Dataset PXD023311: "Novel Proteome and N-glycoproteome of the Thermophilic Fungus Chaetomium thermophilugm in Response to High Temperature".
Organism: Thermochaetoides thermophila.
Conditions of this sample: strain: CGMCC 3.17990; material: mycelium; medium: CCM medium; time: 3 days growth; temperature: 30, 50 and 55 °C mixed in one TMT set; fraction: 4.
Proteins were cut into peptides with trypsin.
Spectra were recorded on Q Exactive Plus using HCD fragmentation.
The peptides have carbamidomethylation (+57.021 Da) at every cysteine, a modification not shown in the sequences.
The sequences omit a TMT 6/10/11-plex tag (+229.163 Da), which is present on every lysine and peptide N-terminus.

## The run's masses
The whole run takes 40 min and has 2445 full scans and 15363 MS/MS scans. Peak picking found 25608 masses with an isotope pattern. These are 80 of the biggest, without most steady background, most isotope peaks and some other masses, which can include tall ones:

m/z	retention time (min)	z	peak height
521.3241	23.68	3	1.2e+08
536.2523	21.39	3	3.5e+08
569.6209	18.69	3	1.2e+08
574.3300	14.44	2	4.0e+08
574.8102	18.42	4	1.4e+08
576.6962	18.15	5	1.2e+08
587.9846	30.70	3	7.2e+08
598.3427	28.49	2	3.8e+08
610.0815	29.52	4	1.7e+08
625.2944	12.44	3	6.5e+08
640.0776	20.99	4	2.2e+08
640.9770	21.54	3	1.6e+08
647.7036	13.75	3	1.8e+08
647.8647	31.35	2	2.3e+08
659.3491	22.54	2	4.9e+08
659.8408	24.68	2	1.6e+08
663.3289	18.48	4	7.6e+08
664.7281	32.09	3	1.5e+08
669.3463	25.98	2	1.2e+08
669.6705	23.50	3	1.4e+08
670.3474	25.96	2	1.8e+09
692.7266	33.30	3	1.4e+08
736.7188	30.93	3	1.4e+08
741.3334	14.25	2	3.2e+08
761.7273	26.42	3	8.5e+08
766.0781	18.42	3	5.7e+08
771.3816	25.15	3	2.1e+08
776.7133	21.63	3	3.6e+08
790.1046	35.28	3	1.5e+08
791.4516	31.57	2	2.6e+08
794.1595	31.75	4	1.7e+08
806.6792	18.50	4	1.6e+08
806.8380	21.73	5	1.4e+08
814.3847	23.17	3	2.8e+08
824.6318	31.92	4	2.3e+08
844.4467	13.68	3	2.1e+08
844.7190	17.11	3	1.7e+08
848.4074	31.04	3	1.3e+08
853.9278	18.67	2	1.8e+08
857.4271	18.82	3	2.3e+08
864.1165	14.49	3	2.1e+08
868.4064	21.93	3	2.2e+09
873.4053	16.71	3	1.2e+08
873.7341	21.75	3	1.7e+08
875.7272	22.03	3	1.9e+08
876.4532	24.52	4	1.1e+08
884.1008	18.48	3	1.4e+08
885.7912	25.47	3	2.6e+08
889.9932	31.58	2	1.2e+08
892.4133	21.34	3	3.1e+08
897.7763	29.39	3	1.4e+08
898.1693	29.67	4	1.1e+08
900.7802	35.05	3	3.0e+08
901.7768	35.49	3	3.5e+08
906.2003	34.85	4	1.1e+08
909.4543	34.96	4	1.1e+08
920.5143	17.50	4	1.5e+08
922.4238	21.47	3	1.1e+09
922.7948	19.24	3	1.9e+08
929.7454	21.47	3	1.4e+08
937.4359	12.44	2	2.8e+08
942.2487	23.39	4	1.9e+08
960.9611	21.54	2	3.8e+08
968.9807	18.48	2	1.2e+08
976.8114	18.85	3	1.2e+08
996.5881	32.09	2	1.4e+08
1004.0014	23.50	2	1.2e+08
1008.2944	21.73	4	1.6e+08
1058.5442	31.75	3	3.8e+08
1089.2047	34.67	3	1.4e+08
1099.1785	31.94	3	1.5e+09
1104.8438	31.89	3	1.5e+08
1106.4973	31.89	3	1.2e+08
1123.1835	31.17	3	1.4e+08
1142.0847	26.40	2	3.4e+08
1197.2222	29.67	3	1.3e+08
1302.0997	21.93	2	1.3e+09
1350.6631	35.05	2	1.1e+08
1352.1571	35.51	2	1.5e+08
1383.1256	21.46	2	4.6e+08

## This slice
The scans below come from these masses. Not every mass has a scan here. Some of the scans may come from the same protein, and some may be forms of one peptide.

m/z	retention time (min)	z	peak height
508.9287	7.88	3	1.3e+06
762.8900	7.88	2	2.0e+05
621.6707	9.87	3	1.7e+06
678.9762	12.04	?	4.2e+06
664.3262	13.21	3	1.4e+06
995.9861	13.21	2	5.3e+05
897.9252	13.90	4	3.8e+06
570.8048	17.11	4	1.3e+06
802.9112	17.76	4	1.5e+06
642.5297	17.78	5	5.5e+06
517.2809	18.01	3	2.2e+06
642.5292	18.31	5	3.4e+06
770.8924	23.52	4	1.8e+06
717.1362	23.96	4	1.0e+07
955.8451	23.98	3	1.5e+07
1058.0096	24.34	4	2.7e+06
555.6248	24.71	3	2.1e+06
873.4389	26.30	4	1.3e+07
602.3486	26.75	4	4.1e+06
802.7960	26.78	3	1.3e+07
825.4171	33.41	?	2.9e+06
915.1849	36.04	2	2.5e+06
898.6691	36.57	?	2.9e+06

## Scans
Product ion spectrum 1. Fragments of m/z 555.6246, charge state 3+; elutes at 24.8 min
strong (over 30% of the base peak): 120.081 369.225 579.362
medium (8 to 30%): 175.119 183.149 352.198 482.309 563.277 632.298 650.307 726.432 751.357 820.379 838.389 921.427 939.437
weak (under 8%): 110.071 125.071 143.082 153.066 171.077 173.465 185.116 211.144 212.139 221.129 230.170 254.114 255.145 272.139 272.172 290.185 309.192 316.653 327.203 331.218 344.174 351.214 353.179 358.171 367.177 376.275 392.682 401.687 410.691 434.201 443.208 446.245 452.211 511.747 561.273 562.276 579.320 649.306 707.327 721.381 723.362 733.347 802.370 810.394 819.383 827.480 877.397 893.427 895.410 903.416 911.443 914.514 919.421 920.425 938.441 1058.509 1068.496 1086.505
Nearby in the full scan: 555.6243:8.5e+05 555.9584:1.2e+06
Annotated peaks: none
ID: no confident match

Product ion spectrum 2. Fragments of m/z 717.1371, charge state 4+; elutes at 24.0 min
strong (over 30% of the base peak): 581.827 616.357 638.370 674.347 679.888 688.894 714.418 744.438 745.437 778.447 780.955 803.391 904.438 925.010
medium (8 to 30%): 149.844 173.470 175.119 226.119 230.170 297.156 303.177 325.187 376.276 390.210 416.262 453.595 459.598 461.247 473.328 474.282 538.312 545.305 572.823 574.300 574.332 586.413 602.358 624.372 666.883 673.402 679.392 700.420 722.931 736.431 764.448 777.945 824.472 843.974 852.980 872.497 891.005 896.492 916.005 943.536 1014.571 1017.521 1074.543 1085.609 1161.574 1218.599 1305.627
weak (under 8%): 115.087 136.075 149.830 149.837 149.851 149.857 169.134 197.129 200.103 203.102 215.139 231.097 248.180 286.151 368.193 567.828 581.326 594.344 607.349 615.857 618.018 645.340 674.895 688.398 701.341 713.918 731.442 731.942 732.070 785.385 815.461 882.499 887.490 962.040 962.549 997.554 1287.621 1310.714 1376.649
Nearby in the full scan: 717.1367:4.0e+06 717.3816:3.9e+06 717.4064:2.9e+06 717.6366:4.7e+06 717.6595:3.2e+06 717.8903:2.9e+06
Annotated peaks: y1 +R 175.119 | y2 +Q 303.177 | y3 +I 416.262 | y4 +E 545.305 | y5 +E 674.347 | y6 +E 803.391 | y7 +T 904.438 | y8 +L 1017.521 | y9 +G 1074.543 | y10 +S 1161.574 | y11 +G 1218.599 | y12 +S 1305.627 | b5^2 474.282 | b6^2 +Q 538.312 | b7^2 +S 581.827 | b8^2 +I 638.370 | b9^2 +T 688.894 | b10^2 +I 745.437 | b11^2 +A 780.955 | b12^2 +S 824.472 | b13^2 +G 852.980 | b14^2 +S 896.492 | b15^2 +G 925.010 | y2-NH3 286.151 | y6-H2O 785.385 | y12-H2O 1287.621 | b7-H2O^2 572.823 | b9-H2O^2 679.888 | b10-H2O^2 736.431 | b12-H2O^2 815.461 | b13-H2O^2 843.974 | b14-H2O^2 887.490 | b15-H2O^2 916.005 | int(IT-H2O) 197.129 | int(TE-CO) 203.102 | int(IT) 215.139 | int(TE) 231.097 | cleaved tag 230.170
ID: STGKDQSITIASGSGLTEEEIQR
Confidence: 99%
Could also be: nothing close

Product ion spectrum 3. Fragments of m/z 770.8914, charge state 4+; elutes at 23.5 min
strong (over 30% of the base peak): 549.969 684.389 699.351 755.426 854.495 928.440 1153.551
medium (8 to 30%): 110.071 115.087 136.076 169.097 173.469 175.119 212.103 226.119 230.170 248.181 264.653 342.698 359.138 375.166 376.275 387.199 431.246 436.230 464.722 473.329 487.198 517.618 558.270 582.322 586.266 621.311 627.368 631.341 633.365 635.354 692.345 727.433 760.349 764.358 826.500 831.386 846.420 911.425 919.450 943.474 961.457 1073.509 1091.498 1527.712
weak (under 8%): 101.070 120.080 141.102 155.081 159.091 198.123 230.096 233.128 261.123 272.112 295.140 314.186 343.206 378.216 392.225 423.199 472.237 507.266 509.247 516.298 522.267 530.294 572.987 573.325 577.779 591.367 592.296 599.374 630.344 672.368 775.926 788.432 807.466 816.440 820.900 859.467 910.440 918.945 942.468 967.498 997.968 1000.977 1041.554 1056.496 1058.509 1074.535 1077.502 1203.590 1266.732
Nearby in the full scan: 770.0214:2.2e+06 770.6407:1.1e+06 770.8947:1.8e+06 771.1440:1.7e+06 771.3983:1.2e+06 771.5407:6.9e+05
Annotated peaks: y1 +R 175.119 | y4 +YGN 509.247 | y7 +GGH 760.349 | y8 +A 831.386 | y9 +P 928.440 | y9^2 464.722 | y10 +Q 1056.496 | y11 +P 1153.551 | y12^3 +N 423.199 | y14 +PY 1527.712 | y14^2 764.358 | y15^2 +I 820.900 | b3 +SGG 431.246 | b5 +PV 627.368 | b6 +G 684.389 | b7 +A 755.426 | b8 +V 854.495 | a5 599.374 | a7 727.433 | a8 826.500 | int(GGP) 212.103 | int(PAG) 226.119 | int(PGGM(+15.99)) 359.138 | int(PYN) 375.166 | int(PGGM(+15.99)Q) 487.198 | int(PGGM(+15.99)QV) 586.266 | immonium Q 101.070 | immonium H 110.071 | immonium Y 136.076 | cleaved tag 230.170
ID: SGGPVGAVPGGM(+15.99)QVIPYNPQPAGGHYGNR at M+1
Confidence: 95%
Could also be: nothing close

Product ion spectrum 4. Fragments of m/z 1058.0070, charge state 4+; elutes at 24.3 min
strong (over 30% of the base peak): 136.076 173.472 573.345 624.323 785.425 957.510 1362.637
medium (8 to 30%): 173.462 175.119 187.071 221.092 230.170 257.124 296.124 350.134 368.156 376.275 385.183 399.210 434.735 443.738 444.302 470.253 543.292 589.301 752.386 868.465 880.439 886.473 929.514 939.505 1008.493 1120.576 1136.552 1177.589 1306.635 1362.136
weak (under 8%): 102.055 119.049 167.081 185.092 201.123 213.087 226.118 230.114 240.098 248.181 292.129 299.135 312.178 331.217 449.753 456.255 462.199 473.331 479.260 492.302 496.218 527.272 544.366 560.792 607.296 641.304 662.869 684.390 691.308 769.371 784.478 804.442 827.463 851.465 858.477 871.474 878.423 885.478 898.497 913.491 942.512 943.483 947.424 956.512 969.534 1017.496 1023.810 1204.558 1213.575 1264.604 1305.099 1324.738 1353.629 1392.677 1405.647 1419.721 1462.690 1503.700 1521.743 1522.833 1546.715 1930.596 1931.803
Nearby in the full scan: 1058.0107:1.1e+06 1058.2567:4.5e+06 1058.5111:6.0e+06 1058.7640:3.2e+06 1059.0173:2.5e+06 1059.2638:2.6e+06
Annotated peaks: y1 +R 175.119 | y2 +H 312.178 | y3 +S 399.210 | y4 +Q 527.272 | y5 +P 624.323 | y6 +Q 752.386 | y7 +Q 880.439 | y8 +Q 1008.493 | y9 +Q 1136.552 | y10 +Q 1264.604 | y11 +Q 1392.677 | y22^2 1362.136 | y23^2 +S 1405.647 | b1 +T 331.217 | b2 +I 444.302 | b3 +E 573.345 | b5 +PD 785.425 | b6 +T 886.473 | b7 +A 957.510 | b8 +Y 1120.576 | b9 +G 1177.589 | b10 +E 1306.635 | b11 +L 1419.721 | y5-NH3 607.296 | y12-NH3 1503.700 | y19-NH3^2 1204.558 | y21-NH3^2 1305.099 | y22-NH3^2 1353.629 | y26-NH3^2 1546.715 | b6-H2O 868.465 | b7-H2O 939.505 | a6 858.477 | a7 929.514 | int(SP-H2O) 167.081 | int(SP) 185.092 | int(GE) 187.071 | int(LS) 201.123 | int(PD) 213.087 | int(YG) 221.092 | int(QP) 226.118 | int(TQ) 230.114 | int(QQ) 257.124 | int(AYG) 292.129 | int(PSN) 299.135 | int(YGE) 350.134 | int(QQQ) 385.183 | int(PSNY) 462.199 | int(PSNYTQ) 691.308 | immonium E 102.055 | immonium Y 136.076 | cleaved tag 230.170 | y22^2 M+1 1362.637
ID: TIEPDTAYGELSPSNYTQQQQQQQQQQQQPQSHR
Confidence: 99%
Could also be: nothing close

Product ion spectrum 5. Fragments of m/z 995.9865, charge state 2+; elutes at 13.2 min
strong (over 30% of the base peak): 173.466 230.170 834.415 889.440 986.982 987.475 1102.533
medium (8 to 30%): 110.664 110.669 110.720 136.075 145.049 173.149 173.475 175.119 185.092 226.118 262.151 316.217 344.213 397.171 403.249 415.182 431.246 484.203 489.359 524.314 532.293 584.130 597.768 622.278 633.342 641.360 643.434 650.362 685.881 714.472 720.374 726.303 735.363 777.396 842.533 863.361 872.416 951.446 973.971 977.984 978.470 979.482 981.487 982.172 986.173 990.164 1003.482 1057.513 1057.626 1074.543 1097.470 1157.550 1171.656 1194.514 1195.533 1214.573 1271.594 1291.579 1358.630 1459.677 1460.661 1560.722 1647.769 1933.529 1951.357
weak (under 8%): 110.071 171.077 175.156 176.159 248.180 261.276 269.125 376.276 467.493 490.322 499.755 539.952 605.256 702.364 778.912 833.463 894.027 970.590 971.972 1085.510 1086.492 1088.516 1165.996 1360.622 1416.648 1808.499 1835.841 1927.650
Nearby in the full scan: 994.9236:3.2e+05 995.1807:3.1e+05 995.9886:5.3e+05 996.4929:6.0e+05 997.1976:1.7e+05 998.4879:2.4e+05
Annotated peaks: y1 +R 175.119 | y2 +S 262.151 | y6 622.278 | y7 +I 735.363 | y9 +PG 889.440 | y10 +N 1003.482 | y12 +PG 1157.550 | y13 +G 1214.573 | y14 +G 1271.594 | y15 +S 1358.630 | y16 +T 1459.677 | y17 +T 1560.722 | y18 +S 1647.769 | b1 +N 344.213 | b2 +S 431.246 | b3 +T 532.293 | b4 +T 633.342 | b5 +S 720.374 | b6 +G 777.396 | b7 +G 834.415 | b10 +PGN 1102.533 | y6-NH3 605.256 | y9-NH3 872.416 | b5-H2O 702.364 | b10-NH3 1085.510 | a1 316.217 | a2 403.249 | a10 1074.543 | prec-H2O^2 986.982 | prec-NH3^2 987.475 | int(PGN) 269.125 | cleaved tag 230.170
ID: NSTTSGGPGNPGISGSESR
Confidence: 99%
Could also be: nothing close

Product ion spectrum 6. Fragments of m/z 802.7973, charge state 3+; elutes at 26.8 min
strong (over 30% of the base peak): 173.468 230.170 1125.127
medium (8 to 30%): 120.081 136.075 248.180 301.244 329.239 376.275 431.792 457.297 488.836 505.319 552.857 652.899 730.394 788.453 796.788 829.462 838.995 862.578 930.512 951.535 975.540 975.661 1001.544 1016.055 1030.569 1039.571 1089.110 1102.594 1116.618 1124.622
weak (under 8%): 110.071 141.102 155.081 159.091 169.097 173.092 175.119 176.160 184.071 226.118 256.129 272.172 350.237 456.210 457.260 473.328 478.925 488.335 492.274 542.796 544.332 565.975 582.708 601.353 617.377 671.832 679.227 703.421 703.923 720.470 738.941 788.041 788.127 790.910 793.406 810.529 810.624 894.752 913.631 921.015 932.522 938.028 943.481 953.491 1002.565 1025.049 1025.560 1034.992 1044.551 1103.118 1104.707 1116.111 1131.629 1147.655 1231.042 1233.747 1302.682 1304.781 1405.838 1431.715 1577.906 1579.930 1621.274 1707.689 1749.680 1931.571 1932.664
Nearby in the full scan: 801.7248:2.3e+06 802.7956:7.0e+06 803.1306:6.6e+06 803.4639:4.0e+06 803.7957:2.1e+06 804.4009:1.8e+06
Annotated peaks: y1 +K 376.275 | y2 +E 505.319 | y3 +K 862.578 | y3^2 431.792 | y4 +I 975.661 | y4^2 488.335 | y5 +E 1104.707 | y5^2 552.857 | y6 +E 1233.747 | y6^2 617.377 | y7 +A 1304.781 | y7^2 652.899 | y8 +T 1405.838 | y8^2 703.421 | y9^2 +A 738.941 | y10 +T 1577.906 | y11^2 +V 838.995 | y14^2 +SGE 975.540 | y15^2 +Q 1039.571 | b1 +V 329.239 | b2 +Q 457.297 | b3 +S 544.332 | b4 +G 601.353 | b5 +E 730.394 | b6 +V 829.462 | b7 +T 930.512 | b8 +A 1001.544 | b9 +T 1102.594 | b11 +AE 1302.682 | b12 +E 1431.715 | b14^2 +IK 951.535 | b15^2 +E 1016.055 | y15-H2O^2 1030.569 | a1 301.244 | prec-H2O^3 796.788 | cleaved tag 230.170 | y4^2 M+1 488.836
ID: VQSGEVTATAEEIKEK
Confidence: 99%
Could also be: nothing close

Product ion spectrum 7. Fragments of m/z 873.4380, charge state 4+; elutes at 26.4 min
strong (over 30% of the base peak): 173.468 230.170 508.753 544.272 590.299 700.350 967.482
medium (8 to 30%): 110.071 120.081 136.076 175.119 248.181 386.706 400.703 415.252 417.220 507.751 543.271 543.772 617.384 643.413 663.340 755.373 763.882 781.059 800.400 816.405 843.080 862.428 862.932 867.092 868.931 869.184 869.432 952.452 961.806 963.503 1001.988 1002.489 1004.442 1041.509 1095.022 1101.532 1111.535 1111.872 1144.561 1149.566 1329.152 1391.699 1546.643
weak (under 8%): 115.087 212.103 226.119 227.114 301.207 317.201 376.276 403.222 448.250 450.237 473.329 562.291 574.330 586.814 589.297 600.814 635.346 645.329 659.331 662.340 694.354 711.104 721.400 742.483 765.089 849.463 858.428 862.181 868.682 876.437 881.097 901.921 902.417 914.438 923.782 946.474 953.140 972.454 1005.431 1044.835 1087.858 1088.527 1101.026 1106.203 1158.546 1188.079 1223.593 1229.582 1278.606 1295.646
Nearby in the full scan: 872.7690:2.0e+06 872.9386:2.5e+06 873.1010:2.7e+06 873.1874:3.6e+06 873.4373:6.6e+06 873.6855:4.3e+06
Annotated peaks: y1 +R 175.119 | y5 574.330 | y6 +F 721.400 | y7 +Q 849.463 | y8 +N 963.503 | y10 +GE 1149.566 | y11 +E 1278.606 | y12 +L 1391.699 | y22^2 1188.079 | y23^2 +A 1223.593 | y25^2 +PN 1329.152 | y27^3 +SR 967.482 | b1 +S 317.201 | b4 +SAD 590.299 | b6^2 +SR 417.220 | b19^3 700.350 | b21^3 +LE 781.059 | b23^3 +GE 843.080 | b24^3 +N 881.097 | b25^3 +Q 923.782 | y8-NH3 946.474 | b6-NH3 816.405 | b14-NH3^2 763.882 | b16-NH3^2 862.932 | b19-NH3^2 1041.509 | prec-H2O^4 868.682 | prec-NH3^4 868.931 | immonium F 120.081 | cleaved tag 230.170 | prec-NH3^4 M+1 869.184 | prec-NH3^4 M+2 869.432
ID: SSADSRPNAGASGRPTLEDLEGENQFTNLAR at M+1
Confidence: 90%
Could also be: nothing close

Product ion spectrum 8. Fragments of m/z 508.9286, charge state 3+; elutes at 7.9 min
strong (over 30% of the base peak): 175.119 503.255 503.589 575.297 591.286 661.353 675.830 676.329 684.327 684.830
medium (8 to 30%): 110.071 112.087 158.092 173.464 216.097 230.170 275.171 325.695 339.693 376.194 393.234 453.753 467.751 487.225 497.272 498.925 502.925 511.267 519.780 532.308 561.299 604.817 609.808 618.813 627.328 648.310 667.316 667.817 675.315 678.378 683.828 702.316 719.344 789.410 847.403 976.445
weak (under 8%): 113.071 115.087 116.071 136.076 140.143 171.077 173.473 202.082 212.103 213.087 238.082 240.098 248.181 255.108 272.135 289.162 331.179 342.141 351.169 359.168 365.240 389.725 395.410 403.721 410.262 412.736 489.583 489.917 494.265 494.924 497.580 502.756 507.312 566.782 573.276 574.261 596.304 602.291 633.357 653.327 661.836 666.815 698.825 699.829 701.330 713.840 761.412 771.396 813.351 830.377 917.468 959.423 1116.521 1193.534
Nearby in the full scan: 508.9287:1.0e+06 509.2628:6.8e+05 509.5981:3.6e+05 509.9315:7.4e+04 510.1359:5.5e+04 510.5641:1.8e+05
Annotated peaks: y1 +R 175.119 | y2 +N 289.162 | y3 +S 376.194 | y5 +SQ 591.286 | y6 +Q 719.344 | y7 +Q 847.403 | y8 +E 976.445 | y9^2 +R 566.782 | b1 +Y 393.234 | b2^2 +R 275.171 | b3 +E 678.378 | b3^2 339.693 | b4^2 +Q 403.721 | b5^2 +Q 467.751 | b6^2 +S 511.267 | b7^2 +Q 575.297 | b8^2 +S 618.813 | b9^2 +N 675.830 | y1-NH3 158.092 | y2-NH3 272.135 | y3-NH3 359.168 | y4-NH3 487.225 | y5-H2O 573.276 | y5-NH3 574.261 | y6-H2O 701.330 | y6-NH3 702.316 | y6-H2O^2 351.169 | y7-NH3 830.377 | y8-NH3 959.423 | b2-NH3 532.308 | b3-NH3 661.353 | b3-NH3^2 331.179 | b4-NH3 789.410 | b5-NH3 917.468 | b6-NH3^2 502.756 | b8-H2O^2 609.808 | b9-NH3^2 667.316 | a1 365.240 | prec-H2O^3 502.925 | prec-NH3^3 503.255 | int(SN) 202.082 | int(QS) 216.097 | immonium R-NH3 112.087 | immonium Y 136.076 | cleaved tag 230.170 | prec-NH3^3 M+1 503.589 | b9-NH3^2 M+1 667.817 | b9^2 M+1 676.329
ID: YREQQSQSNR
Confidence: 99%
Could also be: nothing close

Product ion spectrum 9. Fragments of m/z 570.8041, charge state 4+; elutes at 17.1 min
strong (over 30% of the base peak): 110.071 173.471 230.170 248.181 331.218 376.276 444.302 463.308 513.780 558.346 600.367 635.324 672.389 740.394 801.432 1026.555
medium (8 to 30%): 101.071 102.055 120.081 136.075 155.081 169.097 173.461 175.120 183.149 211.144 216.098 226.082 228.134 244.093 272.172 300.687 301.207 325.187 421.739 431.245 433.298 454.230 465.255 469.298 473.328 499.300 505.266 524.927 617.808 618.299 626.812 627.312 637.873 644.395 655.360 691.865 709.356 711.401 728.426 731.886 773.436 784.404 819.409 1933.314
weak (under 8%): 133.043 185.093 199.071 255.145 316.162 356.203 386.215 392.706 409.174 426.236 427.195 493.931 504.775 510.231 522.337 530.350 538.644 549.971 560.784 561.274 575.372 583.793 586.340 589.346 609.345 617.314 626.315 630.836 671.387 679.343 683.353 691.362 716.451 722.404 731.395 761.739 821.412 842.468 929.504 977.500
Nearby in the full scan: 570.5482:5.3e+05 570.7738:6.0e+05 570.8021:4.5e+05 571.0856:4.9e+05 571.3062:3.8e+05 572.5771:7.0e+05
Annotated peaks: y1 +K 376.276 | y2 +S 463.308 | y3 +H 600.367 | y3^2 300.687 | y4 +Q 728.426 | y5 +N 842.468 | y5^2 421.739 | y6 +S 929.504 | y6^2 465.255 | y7 +P 1026.555 | y7^2 513.780 | y9^2 +NE 635.324 | y10^2 +L 691.865 | y11^2 +P 740.394 | y11^3 493.931 | b1 +T 331.218 | b2 +L 444.302 | b3 +N 558.346 | b4 +N 672.389 | b5 +E 801.432 | y4-NH3 711.401 | y4-NH3^2 356.203 | y7-H2O^2 504.775 | y7-NH3^2 505.266 | y9-H2O^2 626.315 | y9-NH3^2 626.812 | y10-NH3^2 683.353 | b4-NH3 655.360 | b5-NH3 784.404 | a3 530.350 | a4 644.395 | a5 773.436 | int(PL-CO) 183.149 | int(PS) 185.093 | int(PL) 211.144 | int(NE-CO) 216.098 | int(NE-H2O) 226.082 | int(LN) 228.134 | int(NE) 244.093 | int(PLN) 325.187 | int(PSNQ) 427.195 | int(NEPL) 454.230 | immonium Q 101.071 | immonium E 102.055 | immonium H 110.071 | cleaved tag 230.170 | y9-NH3^2 M+1 627.312
ID: TLNNEPLNEPSNQHSK
Confidence: 99%
Could also be: nothing close

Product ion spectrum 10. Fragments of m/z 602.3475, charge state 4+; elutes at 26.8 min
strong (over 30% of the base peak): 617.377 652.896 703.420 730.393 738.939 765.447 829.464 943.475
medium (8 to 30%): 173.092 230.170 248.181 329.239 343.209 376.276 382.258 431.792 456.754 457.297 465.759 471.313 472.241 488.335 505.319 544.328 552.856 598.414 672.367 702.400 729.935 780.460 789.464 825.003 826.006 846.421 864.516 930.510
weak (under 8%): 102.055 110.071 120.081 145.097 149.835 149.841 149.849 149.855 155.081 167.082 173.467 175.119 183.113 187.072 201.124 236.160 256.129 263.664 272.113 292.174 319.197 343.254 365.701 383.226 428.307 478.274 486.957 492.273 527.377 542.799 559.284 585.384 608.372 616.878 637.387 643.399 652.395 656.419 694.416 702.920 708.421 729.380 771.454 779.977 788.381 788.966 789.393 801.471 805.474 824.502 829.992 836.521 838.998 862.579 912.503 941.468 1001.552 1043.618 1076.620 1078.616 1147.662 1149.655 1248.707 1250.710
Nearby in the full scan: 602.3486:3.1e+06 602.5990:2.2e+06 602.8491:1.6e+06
The same neutral mass as scan 6, at another charge and at about the same time. Recurring here: scan 6's y3^2, y4^2, y5^2, y6^2, y7^2, y8^2, y9^2 and y11^2.
Annotated peaks: y1 +K 376.276 | y2 +E 505.319 | y3 +K 862.579 | y3^2 431.792 | y4^2 +I 488.335 | y5^2 +E 552.856 | y6^2 +E 617.377 | y7^2 +A 652.896 | y8^2 +T 703.420 | y9^2 +A 738.939 | y10^2 +T 789.464 | y11^2 +V 838.998 | b1 +V 329.239 | b2 +Q 457.297 | b3 +S 544.328 | b5 +GE 730.393 | b6 +V 829.464 | b7 +T 930.510 | b8 +A 1001.552 | y6-H2O^2 608.372 | y8-H2O^2 694.416 | y9-H2O^2 729.935 | y10-H2O^2 780.460 | y11-H2O^2 829.992 | b7-H2O 912.503 | a5 702.400 | a6 801.471 | int(TA-CO) 145.097 | int(TA-H2O) 155.081 | int(TA) 173.092 | int(VT-H2O) 183.113 | int(GE) 187.072 | int(VT) 201.124 | immonium E 102.055 | cleaved tag 230.170
ID: VQSGEVTATAEEIKEK
Confidence: 99%
Could also be: nothing close

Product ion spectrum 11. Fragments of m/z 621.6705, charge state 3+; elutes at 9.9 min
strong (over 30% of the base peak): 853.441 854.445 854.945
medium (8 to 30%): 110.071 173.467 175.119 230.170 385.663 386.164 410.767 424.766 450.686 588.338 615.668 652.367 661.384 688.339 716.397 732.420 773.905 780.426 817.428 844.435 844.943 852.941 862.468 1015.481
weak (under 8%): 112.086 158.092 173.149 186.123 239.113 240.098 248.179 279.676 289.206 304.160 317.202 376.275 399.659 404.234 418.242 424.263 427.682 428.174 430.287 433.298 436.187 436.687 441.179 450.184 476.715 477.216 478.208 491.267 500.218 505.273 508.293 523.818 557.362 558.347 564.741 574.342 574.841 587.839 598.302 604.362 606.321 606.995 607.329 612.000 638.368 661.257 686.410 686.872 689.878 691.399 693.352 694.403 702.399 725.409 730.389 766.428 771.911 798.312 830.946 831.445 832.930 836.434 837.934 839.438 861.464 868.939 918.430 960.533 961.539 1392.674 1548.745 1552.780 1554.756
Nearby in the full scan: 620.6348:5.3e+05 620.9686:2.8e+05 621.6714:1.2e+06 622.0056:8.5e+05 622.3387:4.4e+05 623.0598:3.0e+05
Annotated peaks: y1 +R 175.119 | y2 +E 304.160 | y5 +QQQ 688.339 | y7 +TE 918.430 | y8 +P 1015.481 | y9^2 +K 686.872 | y10^2 +S 730.389 | y11^2 +S 773.905 | b1 +S 317.202 | b2 +S 404.234 | b3 +S 491.267 | b4^2 +K 424.766 | b6^2 +PT 523.818 | b7^2 +E 588.338 | b8^2 +Q 652.367 | b9^2 +Q 716.397 | b10^2 +Q 780.426 | b11^2 +E 844.943 | y1-NH3 158.092 | b10-NH3^2 771.911 | b11-NH3^2 836.434 | a1 289.206 | prec-H2O^3 615.668 | int(EQQ) 386.164 | immonium R-NH3 112.086 | cleaved tag 230.170
ID: SSSKPTEQQQER
Confidence: 99%
Could also be: nothing close

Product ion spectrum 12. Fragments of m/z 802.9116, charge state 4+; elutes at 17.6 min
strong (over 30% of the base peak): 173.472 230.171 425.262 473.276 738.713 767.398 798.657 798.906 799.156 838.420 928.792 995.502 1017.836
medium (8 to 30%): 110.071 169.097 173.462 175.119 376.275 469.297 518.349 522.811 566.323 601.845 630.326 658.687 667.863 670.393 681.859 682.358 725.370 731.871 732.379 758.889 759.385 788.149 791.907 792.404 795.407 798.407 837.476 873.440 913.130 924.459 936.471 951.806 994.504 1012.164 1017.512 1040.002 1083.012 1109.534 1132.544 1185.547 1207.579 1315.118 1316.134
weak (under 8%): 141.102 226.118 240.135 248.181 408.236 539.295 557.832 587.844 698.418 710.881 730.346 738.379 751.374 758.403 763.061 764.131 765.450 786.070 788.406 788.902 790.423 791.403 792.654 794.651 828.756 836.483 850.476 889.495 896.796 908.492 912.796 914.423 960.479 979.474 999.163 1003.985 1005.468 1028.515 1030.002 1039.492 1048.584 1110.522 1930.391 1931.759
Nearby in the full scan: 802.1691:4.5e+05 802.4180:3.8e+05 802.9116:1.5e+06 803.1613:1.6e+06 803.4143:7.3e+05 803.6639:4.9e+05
Annotated peaks: y1 +R 175.119 | y3 +HL 425.262 | y6 +GQD 725.370 | y8 +AQ 924.459 | y9 +A 995.502 | y10 +D 1110.522 | y11 +P 1207.579 | y14^2 +GRL 767.398 | y16^2 +PD 873.440 | y18^2 +CT 1003.985 | y19^2 +A 1039.492 | y20^2 +S 1083.012 | y21^2 +V 1132.544 | y23^3 +KD 912.796 | b4^2 473.276 | b5^2 +V 522.811 | b6^2 +S 566.323 | b7^2 +A 601.845 | b8^2 +C 681.859 | b9^2 +T 732.379 | b11^2 +PD 838.420 | b13^3 +GR 630.326 | b16^3 +LPD 738.713 | b18^3 +AA 786.070 | b19^3 +Q 828.756 | b22^3 +GQD 928.792 | b24^3 +HL 1012.164 | y3-NH3 408.236 | y14-H2O^2 758.403 | y14-NH3^2 758.889 | b13-NH3^2 936.471 | prec-H2O^4 798.407 | prec-NH3^4 798.657 | int(PDGRL) 539.295 | immonium H 110.071 | cleaved tag 230.171 | y14-NH3^2 M+1 759.385 | prec-NH3^4 M+1 798.906 | prec-NH3^4 M+2 799.156 | y19^2 M+1 1040.002
ID: QDKDVSACTPDGRLPDAAQGQDHLR
Confidence: 99%
Could also be: nothing close

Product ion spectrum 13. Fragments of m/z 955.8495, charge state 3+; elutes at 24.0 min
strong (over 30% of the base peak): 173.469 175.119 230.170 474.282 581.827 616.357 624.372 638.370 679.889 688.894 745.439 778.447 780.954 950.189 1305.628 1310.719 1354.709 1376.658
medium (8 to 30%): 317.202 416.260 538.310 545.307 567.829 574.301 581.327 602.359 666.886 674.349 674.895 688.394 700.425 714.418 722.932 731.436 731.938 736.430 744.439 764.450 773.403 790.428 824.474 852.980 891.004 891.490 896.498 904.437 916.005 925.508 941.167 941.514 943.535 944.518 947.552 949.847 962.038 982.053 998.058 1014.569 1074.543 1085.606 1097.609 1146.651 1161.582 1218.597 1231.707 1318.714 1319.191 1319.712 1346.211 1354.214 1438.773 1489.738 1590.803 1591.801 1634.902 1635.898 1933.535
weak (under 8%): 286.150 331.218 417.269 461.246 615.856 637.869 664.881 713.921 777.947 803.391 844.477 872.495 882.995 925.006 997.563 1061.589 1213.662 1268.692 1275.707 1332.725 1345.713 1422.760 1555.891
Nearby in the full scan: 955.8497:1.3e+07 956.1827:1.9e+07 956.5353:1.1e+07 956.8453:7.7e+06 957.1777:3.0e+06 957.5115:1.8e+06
Same neutral mass as scan 2, at another charge and at about the same time. Recurring here: scan 2's y4, y5, y6, y7, y9, y10, y11 and y12.
Annotated peaks: y1 +R 175.119 | y3 +IQ 416.260 | y4 +E 545.307 | y5 +E 674.349 | y6 +E 803.391 | y7 +T 904.437 | y9 +GL 1074.543 | y10 +S 1161.582 | y11 +G 1218.597 | y12 +S 1305.628 | y13 +A 1376.658 | y14 +I 1489.738 | y15 +T 1590.803 | b1 +S 317.202 | b5 947.552 | b5^2 474.282 | b6^2 +Q 538.310 | b7^2 +S 581.827 | b8^2 +I 638.370 | b9^2 +T 688.894 | b10^2 +I 745.439 | b11^2 +A 780.954 | b12^2 +S 824.474 | b13^2 +G 852.980 | b14^2 +S 896.498 | b15^2 +G 925.006 | b22^2 1346.211 | y2-NH3 286.150 | b9-H2O^2 679.889 | b10-H2O^2 736.430 | b15-H2O^2 916.005 | prec-H2O^3 949.847 | cleaved tag 230.170 | b15^2 M+1 925.508 | prec-H2O^3 M+1 950.189 | y15 M+1 1591.801
ID: STGKDQSITIASGSGLTEEEIQR
Confidence: 99%
Could also be: nothing close

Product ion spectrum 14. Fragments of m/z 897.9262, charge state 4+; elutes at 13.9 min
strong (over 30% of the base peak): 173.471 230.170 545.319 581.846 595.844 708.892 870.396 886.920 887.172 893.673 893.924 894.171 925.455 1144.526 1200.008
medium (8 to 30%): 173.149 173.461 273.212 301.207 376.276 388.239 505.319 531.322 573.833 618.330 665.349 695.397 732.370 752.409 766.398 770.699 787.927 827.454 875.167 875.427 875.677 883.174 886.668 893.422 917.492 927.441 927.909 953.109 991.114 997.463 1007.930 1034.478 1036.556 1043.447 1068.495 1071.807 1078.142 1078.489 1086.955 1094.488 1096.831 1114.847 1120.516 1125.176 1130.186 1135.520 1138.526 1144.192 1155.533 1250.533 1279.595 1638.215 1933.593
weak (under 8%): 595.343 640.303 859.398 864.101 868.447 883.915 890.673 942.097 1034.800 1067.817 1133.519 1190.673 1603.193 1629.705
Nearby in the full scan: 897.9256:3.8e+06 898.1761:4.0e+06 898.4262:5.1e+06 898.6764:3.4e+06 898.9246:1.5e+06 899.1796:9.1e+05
Annotated peaks: y1 +K 376.276 | y2 +E 505.319 | y3 +C 665.349 | y4 +T 766.398 | y6 +AC 997.463 | y9 +PAN 1279.595 | y9^2 640.303 | y13^2 870.396 | y14^2 +D 927.909 | y15^2 +C 1007.930 | y16^2 +A 1043.447 | y17^2 +S 1086.955 | y19^2 +PE 1200.008 | y20^2 +T 1250.533 | y21^3 +K 953.109 | y22^3 +N 991.114 | y24^3 +TE 1067.817 | y25^3 +S 1096.831 | b1 +A 301.207 | b2 +S 388.239 | b4 +TE 618.330 | b5 +N 732.370 | b6^2 +K 545.319 | b7 +T 1190.673 | b7^2 595.844 | b9^2 +PE 708.892 | b10^2 +S 752.409 | b11^2 +A 787.927 | b13^2 +CD 925.455 | b17^3 770.699 | b25^3 1071.807 | y7-NH3 1094.488 | b16-H2O^2 1068.495 | a1 273.212 | prec-H2O^4 893.422 | prec-NH3^4 893.673 | cleaved tag 230.170 | prec-NH3^4 M+1 893.924 | prec-NH3^4 M+2 894.171
ID: ASTENKTPESACDCGSRPANACTCEK
Confidence: 99%
Could also be: nothing close

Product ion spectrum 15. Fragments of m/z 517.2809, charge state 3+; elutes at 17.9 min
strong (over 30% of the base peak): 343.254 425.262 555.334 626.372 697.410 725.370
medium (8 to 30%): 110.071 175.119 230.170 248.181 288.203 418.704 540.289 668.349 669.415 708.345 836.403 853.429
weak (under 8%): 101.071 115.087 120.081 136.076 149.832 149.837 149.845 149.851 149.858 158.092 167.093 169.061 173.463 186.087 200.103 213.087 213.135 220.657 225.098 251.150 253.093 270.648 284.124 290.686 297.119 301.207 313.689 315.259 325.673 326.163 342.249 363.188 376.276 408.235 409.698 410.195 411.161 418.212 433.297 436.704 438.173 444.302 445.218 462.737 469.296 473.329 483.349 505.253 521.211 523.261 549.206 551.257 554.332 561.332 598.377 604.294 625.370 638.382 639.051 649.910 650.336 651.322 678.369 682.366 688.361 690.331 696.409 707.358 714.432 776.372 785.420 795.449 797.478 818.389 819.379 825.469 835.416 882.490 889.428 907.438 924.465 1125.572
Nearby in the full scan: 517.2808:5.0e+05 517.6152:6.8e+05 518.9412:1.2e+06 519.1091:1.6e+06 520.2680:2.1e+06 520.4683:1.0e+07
Compared with scan 12, the neutral mass is about 1658.80 Da lighter. Recurring here: that scan's y1, y3, y6 and y8.
Annotated peaks: y1 +R 175.119 | y2 +L 288.203 | y3 +H 425.262 | y3^2 213.135 | y4 +D 540.289 | y4^2 270.648 | y5 +Q 668.349 | y6 +G 725.370 | y6^2 363.188 | y7 +Q 853.429 | y8 +A 924.465 | y8^2 462.737 | y11^2 +PDA 604.294 | b1 +L 343.254 | b3 +PD 555.334 | b4 +A 626.372 | b5 +A 697.410 | b6 +Q 825.469 | b7 +G 882.490 | b9 +QD 1125.572 | b11^2 +HL 688.361 | y1-NH3 158.092 | y3-NH3 408.235 | y4-NH3 523.261 | y5-H2O 650.336 | y5-NH3 651.322 | y5-H2O^2 325.673 | y5-NH3^2 326.163 | y6-H2O 707.358 | y6-NH3 708.345 | y7-H2O 835.416 | y7-NH3 836.403 | y7-H2O^2 418.212 | y7-NH3^2 418.704 | y8-NH3 907.438 | a1 315.259 | a4 598.377 | a5 669.415 | a6 797.478 | int(QG) 186.087 | int(AQ) 200.103 | int(PD) 213.087 | int(DH-CO) 225.098 | int(HL) 251.150 | int(DH) 253.093 | int(PDA) 284.124 | int(GQDH) 438.173 | immonium Q 101.071 | immonium H 110.071 | cleaved tag 230.170
ID: LPDAAQGQDHLR
Confidence: 99%
Could also be: nothing close

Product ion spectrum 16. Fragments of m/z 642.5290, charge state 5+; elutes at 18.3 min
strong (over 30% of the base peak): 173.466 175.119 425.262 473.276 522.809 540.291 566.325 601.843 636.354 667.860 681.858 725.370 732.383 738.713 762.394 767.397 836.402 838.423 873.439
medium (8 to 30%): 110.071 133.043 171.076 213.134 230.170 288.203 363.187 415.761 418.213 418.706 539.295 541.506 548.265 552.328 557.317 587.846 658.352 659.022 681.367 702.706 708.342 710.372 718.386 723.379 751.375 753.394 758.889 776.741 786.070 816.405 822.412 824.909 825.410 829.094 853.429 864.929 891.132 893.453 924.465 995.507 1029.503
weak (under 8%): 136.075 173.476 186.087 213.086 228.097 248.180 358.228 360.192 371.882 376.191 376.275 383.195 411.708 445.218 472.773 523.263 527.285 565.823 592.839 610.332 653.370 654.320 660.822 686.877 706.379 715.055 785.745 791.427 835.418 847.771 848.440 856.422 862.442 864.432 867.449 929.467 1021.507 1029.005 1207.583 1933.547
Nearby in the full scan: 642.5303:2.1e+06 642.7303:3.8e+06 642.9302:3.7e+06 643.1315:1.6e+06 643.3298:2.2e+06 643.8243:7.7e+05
The same neutral mass as scan 12, in a different charge state. The peaks in common include that scan's y1, y3, y6, y8, y9, y11, y14^2 and y16^2.
Annotated peaks: y1 +R 175.119 | y2 +L 288.203 | y3 +H 425.262 | y3^2 213.134 | y4 +D 540.291 | y6 +GQ 725.370 | y6^2 363.187 | y7 +Q 853.429 | y8 +A 924.465 | y9 +A 995.507 | y11 +PD 1207.583 | y14^2 +GRL 767.397 | y15^2 +D 824.909 | y16^2 +P 873.439 | b1 +Q 358.228 | b3^2 +DK 415.761 | b4^2 +D 473.276 | b5^2 +V 522.809 | b6^2 +S 566.325 | b7^2 +A 601.843 | b8^2 +C 681.858 | b9^2 +T 732.383 | b11^2 +PD 838.423 | b16^3 738.713 | b17^3 +A 762.394 | b18^3 +A 786.070 | b20^3 +QG 847.771 | y4-NH3 523.263 | y6-NH3 708.342 | y7-H2O 835.418 | y7-NH3 836.402 | y7-H2O^2 418.213 | y7-NH3^2 418.706 | y14-NH3^2 758.889 | y15-NH3^2 816.405 | y16-H2O^2 864.432 | y16-NH3^2 864.929 | b6-H2O^2 557.317 | b7-H2O^2 592.839 | b9-H2O^2 723.379 | int(QG) 186.087 | int(PD) 213.086 | int(PDGRL) 539.295 | immonium H 110.071 | immonium C(cam) 133.043 | cleaved tag 230.170 | y15^2 M+1 825.410
ID: QDKDVSACTPDGRLPDAAQGQDHLR
Confidence: 99%
Could also be: nothing close

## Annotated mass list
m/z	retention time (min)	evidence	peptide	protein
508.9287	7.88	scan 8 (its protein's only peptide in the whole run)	YREQQSQSNR	Putative transcriptional activator hap3 protein (G0SBK8) (rests on one peptide)
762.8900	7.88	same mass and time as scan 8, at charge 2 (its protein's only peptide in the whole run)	YREQQSQSNR	Putative transcriptional activator hap3 protein (G0SBK8) (rests on one peptide)
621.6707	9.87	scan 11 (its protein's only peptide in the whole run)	SSSKPTEQQQER	Trafficking protein particle complex II-specific subunit 65 IgD3 domain-containing protein (G0SEW8) (rests on one peptide)
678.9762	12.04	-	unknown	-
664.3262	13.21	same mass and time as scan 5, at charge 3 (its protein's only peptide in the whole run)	NSTTSGGPGNPGISGSESR	Putative inorganic anion exchanger protein (G0S822) (rests on one peptide)
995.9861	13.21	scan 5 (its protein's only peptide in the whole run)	NSTTSGGPGNPGISGSESR	Putative inorganic anion exchanger protein (G0S822) (rests on one peptide)
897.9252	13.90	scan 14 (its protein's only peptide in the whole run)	ASTENKTPESACDCGSRPANACTCEK	DUF7871 domain-containing protein (G0S953) (rests on one peptide)
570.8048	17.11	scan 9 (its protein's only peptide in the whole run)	TLNNEPLNEPSNQHSK	Putative pab1-binding protein (G0SF74) (rests on one peptide)
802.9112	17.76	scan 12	QDKDVSACTPDGRLPDAAQGQDHLR	Peroxidase (G0SBM7)
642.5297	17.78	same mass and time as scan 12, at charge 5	QDKDVSACTPDGRLPDAAQGQDHLR	Peroxidase (G0SBM7)
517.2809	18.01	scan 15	LPDAAQGQDHLR	Peroxidase (G0SBM7)
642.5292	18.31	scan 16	QDKDVSACTPDGRLPDAAQGQDHLR	Peroxidase (G0SBM7)
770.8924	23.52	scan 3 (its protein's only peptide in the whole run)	SGGPVGAVPGGM(+15.99)QVIPYNPQPAGGHYGNR at M+1	Putative pab1-binding protein (G0SF74) (rests on one peptide)
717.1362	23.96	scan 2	STGKDQSITIASGSGLTEEEIQR	Iron-sulfur cluster biogenesis chaperone, mitochondrial (G0S5V3)
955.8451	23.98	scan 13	STGKDQSITIASGSGLTEEEIQR	Iron-sulfur cluster biogenesis chaperone, mitochondrial (G0S5V3)
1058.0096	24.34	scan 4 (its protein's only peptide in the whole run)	TIEPDTAYGELSPSNYTQQQQQQQQQQQQPQSHR	DUF155 domain-containing protein (G0S6B7) (rests on one peptide)
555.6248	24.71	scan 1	unknown	-
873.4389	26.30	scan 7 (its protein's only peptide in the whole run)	SSADSRPNAGASGRPTLEDLEGENQFTNLAR at M+1	Pre-mRNA-splicing factor (G0SFN9) (rests on one peptide)
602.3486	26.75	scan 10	VQSGEVTATAEEIKEK	Iron-sulfur cluster biogenesis chaperone, mitochondrial (G0S5V3)
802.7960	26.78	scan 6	VQSGEVTATAEEIKEK	Iron-sulfur cluster biogenesis chaperone, mitochondrial (G0S5V3)
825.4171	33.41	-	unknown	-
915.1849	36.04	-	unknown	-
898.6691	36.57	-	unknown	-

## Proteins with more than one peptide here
- Scans 2, 6, 10 and 13: 2 peptides of Iron-sulfur cluster biogenesis chaperone, mitochondrial (CTHT_0033740, G0S5V3, Chaetomium thermophilum). These scans cover residues 526-548 and 613-628 of its 663 residues.
- Scans 3 and 9: 2 peptides of Putative pab1-binding protein (CTHT_0061050, G0SF74, Chaetomium thermophilum). These scans cover residues 191-206 and 296-324 of its 484 residues.
- Scans 12, 15 and 16: 2 peptides of Peroxidase (CTHT_0054130, G0SBM7, Chaetomium thermophilum). These scans cover residues 195-219 of its 355 residues.